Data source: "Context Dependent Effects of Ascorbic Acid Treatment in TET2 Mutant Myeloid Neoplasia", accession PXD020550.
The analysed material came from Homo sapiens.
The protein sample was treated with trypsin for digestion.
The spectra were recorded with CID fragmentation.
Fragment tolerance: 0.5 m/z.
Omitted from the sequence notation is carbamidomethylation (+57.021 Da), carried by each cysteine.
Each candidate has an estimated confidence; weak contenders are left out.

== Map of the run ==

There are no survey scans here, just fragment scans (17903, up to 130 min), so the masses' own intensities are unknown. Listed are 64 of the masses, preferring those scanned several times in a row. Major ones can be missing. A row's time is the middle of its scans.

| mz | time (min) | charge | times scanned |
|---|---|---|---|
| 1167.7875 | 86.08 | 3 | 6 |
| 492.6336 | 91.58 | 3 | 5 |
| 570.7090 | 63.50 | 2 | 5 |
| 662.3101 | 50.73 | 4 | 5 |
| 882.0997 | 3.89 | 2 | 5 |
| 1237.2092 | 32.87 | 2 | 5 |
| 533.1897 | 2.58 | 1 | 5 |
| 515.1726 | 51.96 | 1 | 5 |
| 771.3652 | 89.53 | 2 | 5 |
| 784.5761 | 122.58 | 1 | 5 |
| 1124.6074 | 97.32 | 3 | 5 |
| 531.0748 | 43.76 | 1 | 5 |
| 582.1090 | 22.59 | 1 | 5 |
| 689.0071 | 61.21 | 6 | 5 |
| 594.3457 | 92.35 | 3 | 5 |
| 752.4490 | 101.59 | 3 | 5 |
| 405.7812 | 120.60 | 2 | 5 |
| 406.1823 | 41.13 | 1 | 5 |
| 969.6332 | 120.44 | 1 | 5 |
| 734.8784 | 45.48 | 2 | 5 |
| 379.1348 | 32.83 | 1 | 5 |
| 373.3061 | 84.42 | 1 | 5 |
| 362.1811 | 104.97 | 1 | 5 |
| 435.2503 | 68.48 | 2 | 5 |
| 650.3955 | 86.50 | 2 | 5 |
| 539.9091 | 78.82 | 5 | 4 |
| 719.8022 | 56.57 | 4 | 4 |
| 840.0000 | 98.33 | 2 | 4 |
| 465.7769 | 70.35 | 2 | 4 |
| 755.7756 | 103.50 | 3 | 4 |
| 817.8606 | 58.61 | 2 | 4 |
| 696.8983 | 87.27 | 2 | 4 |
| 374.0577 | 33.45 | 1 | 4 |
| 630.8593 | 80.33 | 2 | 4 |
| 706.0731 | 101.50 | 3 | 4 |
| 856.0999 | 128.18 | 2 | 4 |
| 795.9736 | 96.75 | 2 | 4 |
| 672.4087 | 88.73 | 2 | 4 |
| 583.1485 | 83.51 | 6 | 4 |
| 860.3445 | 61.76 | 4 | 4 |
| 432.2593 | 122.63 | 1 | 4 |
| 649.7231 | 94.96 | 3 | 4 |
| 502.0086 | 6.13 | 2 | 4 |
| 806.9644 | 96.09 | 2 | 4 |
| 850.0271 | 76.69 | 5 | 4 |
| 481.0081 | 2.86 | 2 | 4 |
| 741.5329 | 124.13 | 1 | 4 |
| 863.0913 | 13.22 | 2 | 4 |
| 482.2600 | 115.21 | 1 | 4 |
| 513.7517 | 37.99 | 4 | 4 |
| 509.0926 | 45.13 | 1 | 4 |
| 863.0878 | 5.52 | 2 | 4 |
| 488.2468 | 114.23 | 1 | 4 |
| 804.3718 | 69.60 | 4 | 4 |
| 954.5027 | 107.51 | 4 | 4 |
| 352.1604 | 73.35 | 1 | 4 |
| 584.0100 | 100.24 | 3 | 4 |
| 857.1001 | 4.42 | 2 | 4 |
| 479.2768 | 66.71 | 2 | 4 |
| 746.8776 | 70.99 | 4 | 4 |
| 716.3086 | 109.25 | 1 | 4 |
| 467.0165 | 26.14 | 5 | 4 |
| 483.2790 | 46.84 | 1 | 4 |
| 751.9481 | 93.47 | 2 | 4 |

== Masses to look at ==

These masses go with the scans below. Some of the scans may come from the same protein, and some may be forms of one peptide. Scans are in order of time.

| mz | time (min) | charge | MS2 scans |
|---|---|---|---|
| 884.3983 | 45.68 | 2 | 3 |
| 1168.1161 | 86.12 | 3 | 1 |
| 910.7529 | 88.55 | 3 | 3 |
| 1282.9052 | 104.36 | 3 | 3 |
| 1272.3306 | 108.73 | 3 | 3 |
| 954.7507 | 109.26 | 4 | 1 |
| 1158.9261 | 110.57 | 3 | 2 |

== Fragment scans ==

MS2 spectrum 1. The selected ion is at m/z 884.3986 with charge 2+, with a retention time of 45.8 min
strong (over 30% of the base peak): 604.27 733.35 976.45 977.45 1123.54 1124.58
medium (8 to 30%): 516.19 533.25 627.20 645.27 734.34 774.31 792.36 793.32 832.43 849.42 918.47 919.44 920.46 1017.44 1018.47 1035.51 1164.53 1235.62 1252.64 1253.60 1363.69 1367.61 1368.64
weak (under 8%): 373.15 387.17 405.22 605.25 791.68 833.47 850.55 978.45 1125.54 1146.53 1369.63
Annotated peaks: y3 +EEK 405.22, y4 +Q 533.25, y5 +A 604.27, y6 +E 733.35, y7 +V 832.43, y8 +S 919.44, y9 +G 976.45, y10 +F 1123.54, y11 +E 1252.64, y12 +D 1367.61, y14^2 +DV 791.68, b5 516.19, b6 +E 645.27, b7 +F 792.36, b8 +G 849.42, b10 +SV 1035.51, b11 +E 1164.53, b12 +A 1235.62, b13 +Q 1363.69, y3-18 387.17, b6-18 627.20, b7-18 774.31, b9-18 918.47, b10-18 1017.44, b11-18 1146.53, a4 373.15, y5 13C 605.25, y6 13C 734.34, b7 13C 793.32, y7 13C 833.47, b8 13C 850.55, y8 13C 920.46, y9 13C 977.45, b10-18 13C 1018.47, y10 13C 1124.58, y11 13C 1253.60, y12 13C 1368.64
Sequences that fit:
#1 VSDVDEFGSVEAQEEK (almost certain)
From: Methylcytosine dioxygenase TET2 (TET2, Q6N021)

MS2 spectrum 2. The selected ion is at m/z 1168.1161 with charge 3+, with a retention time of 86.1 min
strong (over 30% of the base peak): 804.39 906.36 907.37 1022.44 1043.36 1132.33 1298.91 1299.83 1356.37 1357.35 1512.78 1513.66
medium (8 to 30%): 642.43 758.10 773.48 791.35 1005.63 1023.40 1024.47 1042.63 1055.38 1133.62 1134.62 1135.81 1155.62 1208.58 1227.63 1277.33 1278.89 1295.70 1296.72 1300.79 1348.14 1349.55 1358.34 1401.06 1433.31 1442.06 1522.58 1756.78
Annotated peaks: y6 804.39, y8 +SM 1022.44, y9 +W 1208.58, y10 +S 1295.70, y18^2 1055.38, y22^2 1298.91, y23^2 +D 1356.37, b7 791.35, b8 +D 906.36, b10 +PE 1132.33, b24^2 1349.55, b26^2 +YY 1512.78, b8 13C 907.37, y8 13C 1023.40, y10 13C 1296.72
Sequences that fit:
#1 TCACQGLDPETCGASFSFGCSWSMYYNGCK as its M+1 isotope (more likely than not)
From: Methylcytosine dioxygenase TET2 (TET2, Q6N021), if the peptide is right

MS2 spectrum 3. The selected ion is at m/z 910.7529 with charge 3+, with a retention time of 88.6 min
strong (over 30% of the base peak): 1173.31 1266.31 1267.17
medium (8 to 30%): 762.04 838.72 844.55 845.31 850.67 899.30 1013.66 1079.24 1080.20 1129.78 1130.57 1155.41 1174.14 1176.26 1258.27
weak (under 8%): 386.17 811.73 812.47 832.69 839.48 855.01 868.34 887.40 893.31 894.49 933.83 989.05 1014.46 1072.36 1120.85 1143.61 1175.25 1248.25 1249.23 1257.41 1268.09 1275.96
Annotated peaks: y9 1143.61, y12^2 +ELH 762.04, y14^2 +LV 868.34, y15^2 +M 933.83, y16^2 +C 1013.66, y17^2 +M 1079.24, y18^2 +T 1129.78, y19^2 +S 1173.31, y20^2 +W 1266.31, y21^3 +Q 887.40, b3 +AQW 386.17, b21^3 850.67, y20-18^3 or y20-17^3 838.72
Sequences that fit:
#1 AQWSTMCMLVELHTQSQDRFVY (almost certain)
From: Histone acetyltransferase p300 (EP300, Q09472)

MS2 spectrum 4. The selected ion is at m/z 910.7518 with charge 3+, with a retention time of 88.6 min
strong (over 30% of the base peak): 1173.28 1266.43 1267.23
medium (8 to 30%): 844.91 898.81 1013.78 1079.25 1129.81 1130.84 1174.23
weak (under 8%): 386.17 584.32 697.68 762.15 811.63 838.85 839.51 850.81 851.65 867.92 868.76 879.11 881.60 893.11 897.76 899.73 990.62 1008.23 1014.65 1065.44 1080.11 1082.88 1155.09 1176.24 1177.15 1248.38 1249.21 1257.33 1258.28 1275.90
The same precursor as scan 3 and at about the same time. The peaks in common include scan 3's b3, y12^2, y14^2, y16^2, y17^2, y18^2, y19^2 and y20^2.
Annotated peaks: y4 584.32, y11^2 697.68, y12^2 +E 762.15, y14^2 +LV 867.92, y16^2 +CM 1013.78, y17^2 +M 1079.25, y18^2 +T 1129.81, y19^2 +S 1173.28, y20^2 +W 1266.43, b3 +AQW 386.17, b14^2 844.91
Sequences that fit:
#1 AQWSTMCMLVELHTQSQDRFVY (almost certain)
From: Histone acetyltransferase p300 (EP300, Q09472)

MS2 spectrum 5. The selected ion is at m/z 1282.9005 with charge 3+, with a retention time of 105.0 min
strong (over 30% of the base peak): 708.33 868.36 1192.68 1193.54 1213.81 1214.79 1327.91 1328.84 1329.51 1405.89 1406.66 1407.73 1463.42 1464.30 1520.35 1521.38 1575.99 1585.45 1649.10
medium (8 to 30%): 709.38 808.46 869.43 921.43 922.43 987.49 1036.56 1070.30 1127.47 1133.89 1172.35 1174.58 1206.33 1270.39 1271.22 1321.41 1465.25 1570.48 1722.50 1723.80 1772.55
Annotated peaks: y6 708.33, y7 +C 868.36, y9 +SD 1070.30, y10 +G 1127.47, y19^2 1133.89, y20^2 +C 1213.81, y22^2 +DL 1327.91, y24^2 +GV 1405.89, y25^2 +D 1463.42, y26^2 +I 1520.35, y28^2 +EE 1649.10, y29^2 +F 1722.50, b7 808.46, b8 +I 921.43, b9 +D 1036.56, b11 +GV 1192.68, b27^2 1570.48, b31^2 1772.55, b11-18 1174.58, y6 13C 709.38, y7 13C 869.43, b8 13C 922.43
Sequences that fit:
#1 ALFAFEEIDGVDLCFFGMHVQ[+0.9840]EYGSDCPPPNQR (more likely than not)
From: Histone acetyltransferase p300 (EP300, Q09472), if the peptide is right

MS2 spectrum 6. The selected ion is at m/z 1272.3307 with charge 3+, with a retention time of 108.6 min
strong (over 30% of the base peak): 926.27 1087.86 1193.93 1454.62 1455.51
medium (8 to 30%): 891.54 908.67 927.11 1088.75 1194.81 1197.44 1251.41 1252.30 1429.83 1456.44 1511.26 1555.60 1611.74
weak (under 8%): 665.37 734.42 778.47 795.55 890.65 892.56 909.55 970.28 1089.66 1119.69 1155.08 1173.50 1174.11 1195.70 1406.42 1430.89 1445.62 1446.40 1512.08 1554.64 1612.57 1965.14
Annotated peaks: y10 1119.69, y19^2 1087.86, y21^2 +PD 1193.93, y22^2 +D 1251.41, y26^2 1454.62, y27^2 +L 1511.26, y28^2 +S 1554.64, y29^2 +N 1611.74, y33^3 1173.50, b9 795.55, b10 +L 908.67, b15 1429.83, b20 1965.14, b9-17 778.47, b10-18 890.65, b10-17 891.54, b19^2 or y16^2 926.27, y34^3 or b13-18 1197.44, b10-17 13C 892.56, b10 13C 909.55, b15 13C 1430.89
Sequences that fit:
#1 LIAGPAANSLPPIVDPDPLIPCDLMDGRDAFLTLAR (highly likely)
From: Histone acetyltransferase p300 (EP300, Q09472)

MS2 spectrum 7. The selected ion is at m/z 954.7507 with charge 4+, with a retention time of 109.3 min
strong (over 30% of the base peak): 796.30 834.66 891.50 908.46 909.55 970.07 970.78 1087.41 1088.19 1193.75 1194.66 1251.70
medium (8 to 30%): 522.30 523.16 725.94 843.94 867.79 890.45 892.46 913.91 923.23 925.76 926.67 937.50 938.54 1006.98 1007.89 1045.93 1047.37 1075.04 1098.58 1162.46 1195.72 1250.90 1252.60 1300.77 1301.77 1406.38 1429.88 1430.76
Annotated peaks: y19^2 1087.41, y21^2 +PD 1193.75, y21^3 796.30, y22^3 +D 834.66, y23^2 +V 1300.77, y23^3 867.79, y25^3 +PI 937.50, y26^3 +P 970.07, y27^3 +L 1007.89, y30^3 +ANS 1098.58, b10 908.46, b15 1429.88, b19^2 926.67, b10-18 890.45, b10-17 891.50, b10-17 13C 892.46, b10 13C 909.55, b15 13C 1430.76
Sequences that fit:
#1 LIAGPAANSLPPIVDPDPLIPCDLMDGRDAFLTLAR as its M+1 isotope (more likely than not)
From: Histone acetyltransferase p300 (EP300, Q09472), if the peptide is right

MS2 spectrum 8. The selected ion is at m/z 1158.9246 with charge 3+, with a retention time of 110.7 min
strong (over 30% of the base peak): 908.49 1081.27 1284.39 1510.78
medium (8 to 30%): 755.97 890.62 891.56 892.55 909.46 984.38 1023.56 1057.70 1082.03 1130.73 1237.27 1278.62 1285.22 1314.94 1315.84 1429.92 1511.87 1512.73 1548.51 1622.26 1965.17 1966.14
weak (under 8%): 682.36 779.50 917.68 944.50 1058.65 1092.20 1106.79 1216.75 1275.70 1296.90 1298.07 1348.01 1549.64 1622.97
Relative to scan 6, the neutral mass is about 340.22 Da lighter. Shared peaks include that scan's b15 and b20. Moved by the same mass, divided by the ion's charge: scan 6's y10 to 779.50 (y7 here), y21^2 to 1023.56 (y18^2 here), y22^2 to 1081.27 (y19^2 here), y26^2 to 1284.39 (y23^2 here).
Annotated peaks: y7 779.50, y13 1510.78, y13^2 755.97, y18^2 1023.56, y19^2 +D 1081.27, y20^2 +V 1130.73, y23^2 +PPI 1284.39, b14 1314.94, b15 +D 1429.92, b20 1965.17, b30^2 1548.51, b31^2 +F 1622.26, b10-18 890.62, b10-17 891.56, b14-18 1296.90, b24-18^2 1216.75, b10 or y16-18^2 908.49, b10-17 13C 892.55, b14-18 13C 1298.07, b14 13C 1315.84, y13 13C 1511.87, b20 13C 1966.14
Sequences that fit:
#1 LIAGPAANSLPPIVDPDPLIPCDLMDGRDAFLT (highly likely)
From: Histone acetyltransferase p300 (EP300, Q09472)

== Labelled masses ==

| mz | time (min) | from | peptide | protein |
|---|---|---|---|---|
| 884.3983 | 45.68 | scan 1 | VSDVDEFGSVEAQEEK | TET2 |
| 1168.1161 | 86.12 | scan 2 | TCACQGLDPETCGASFSFGCSWSMYYNGCK as its M+1 isotope (uncertain) | TET2, if the peptide is right |
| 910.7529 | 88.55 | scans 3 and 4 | AQWSTMCMLVELHTQSQDRFVY | EP300 |
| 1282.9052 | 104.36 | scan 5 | ALFAFEEIDGVDLCFFGMHVQ[+0.9840]EYGSDCPPPNQR (uncertain) | EP300, if the peptide is right |
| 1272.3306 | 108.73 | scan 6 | LIAGPAANSLPPIVDPDPLIPCDLMDGRDAFLTLAR | EP300 |
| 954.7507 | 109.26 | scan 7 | LIAGPAANSLPPIVDPDPLIPCDLMDGRDAFLTLAR as its M+1 isotope (uncertain) | EP300, if the peptide is right |
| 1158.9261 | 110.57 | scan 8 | LIAGPAANSLPPIVDPDPLIPCDLMDGRDAFLT | EP300 |

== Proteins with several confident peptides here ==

- Scans 3, 4, 6 and 8: 3 peptides of Histone acetyltransferase p300 (EP300, Q09472). These scans cover residues 1600-1635 and 1647-1668 of its 2414 residues. Scans 5 and 7 may belong here too.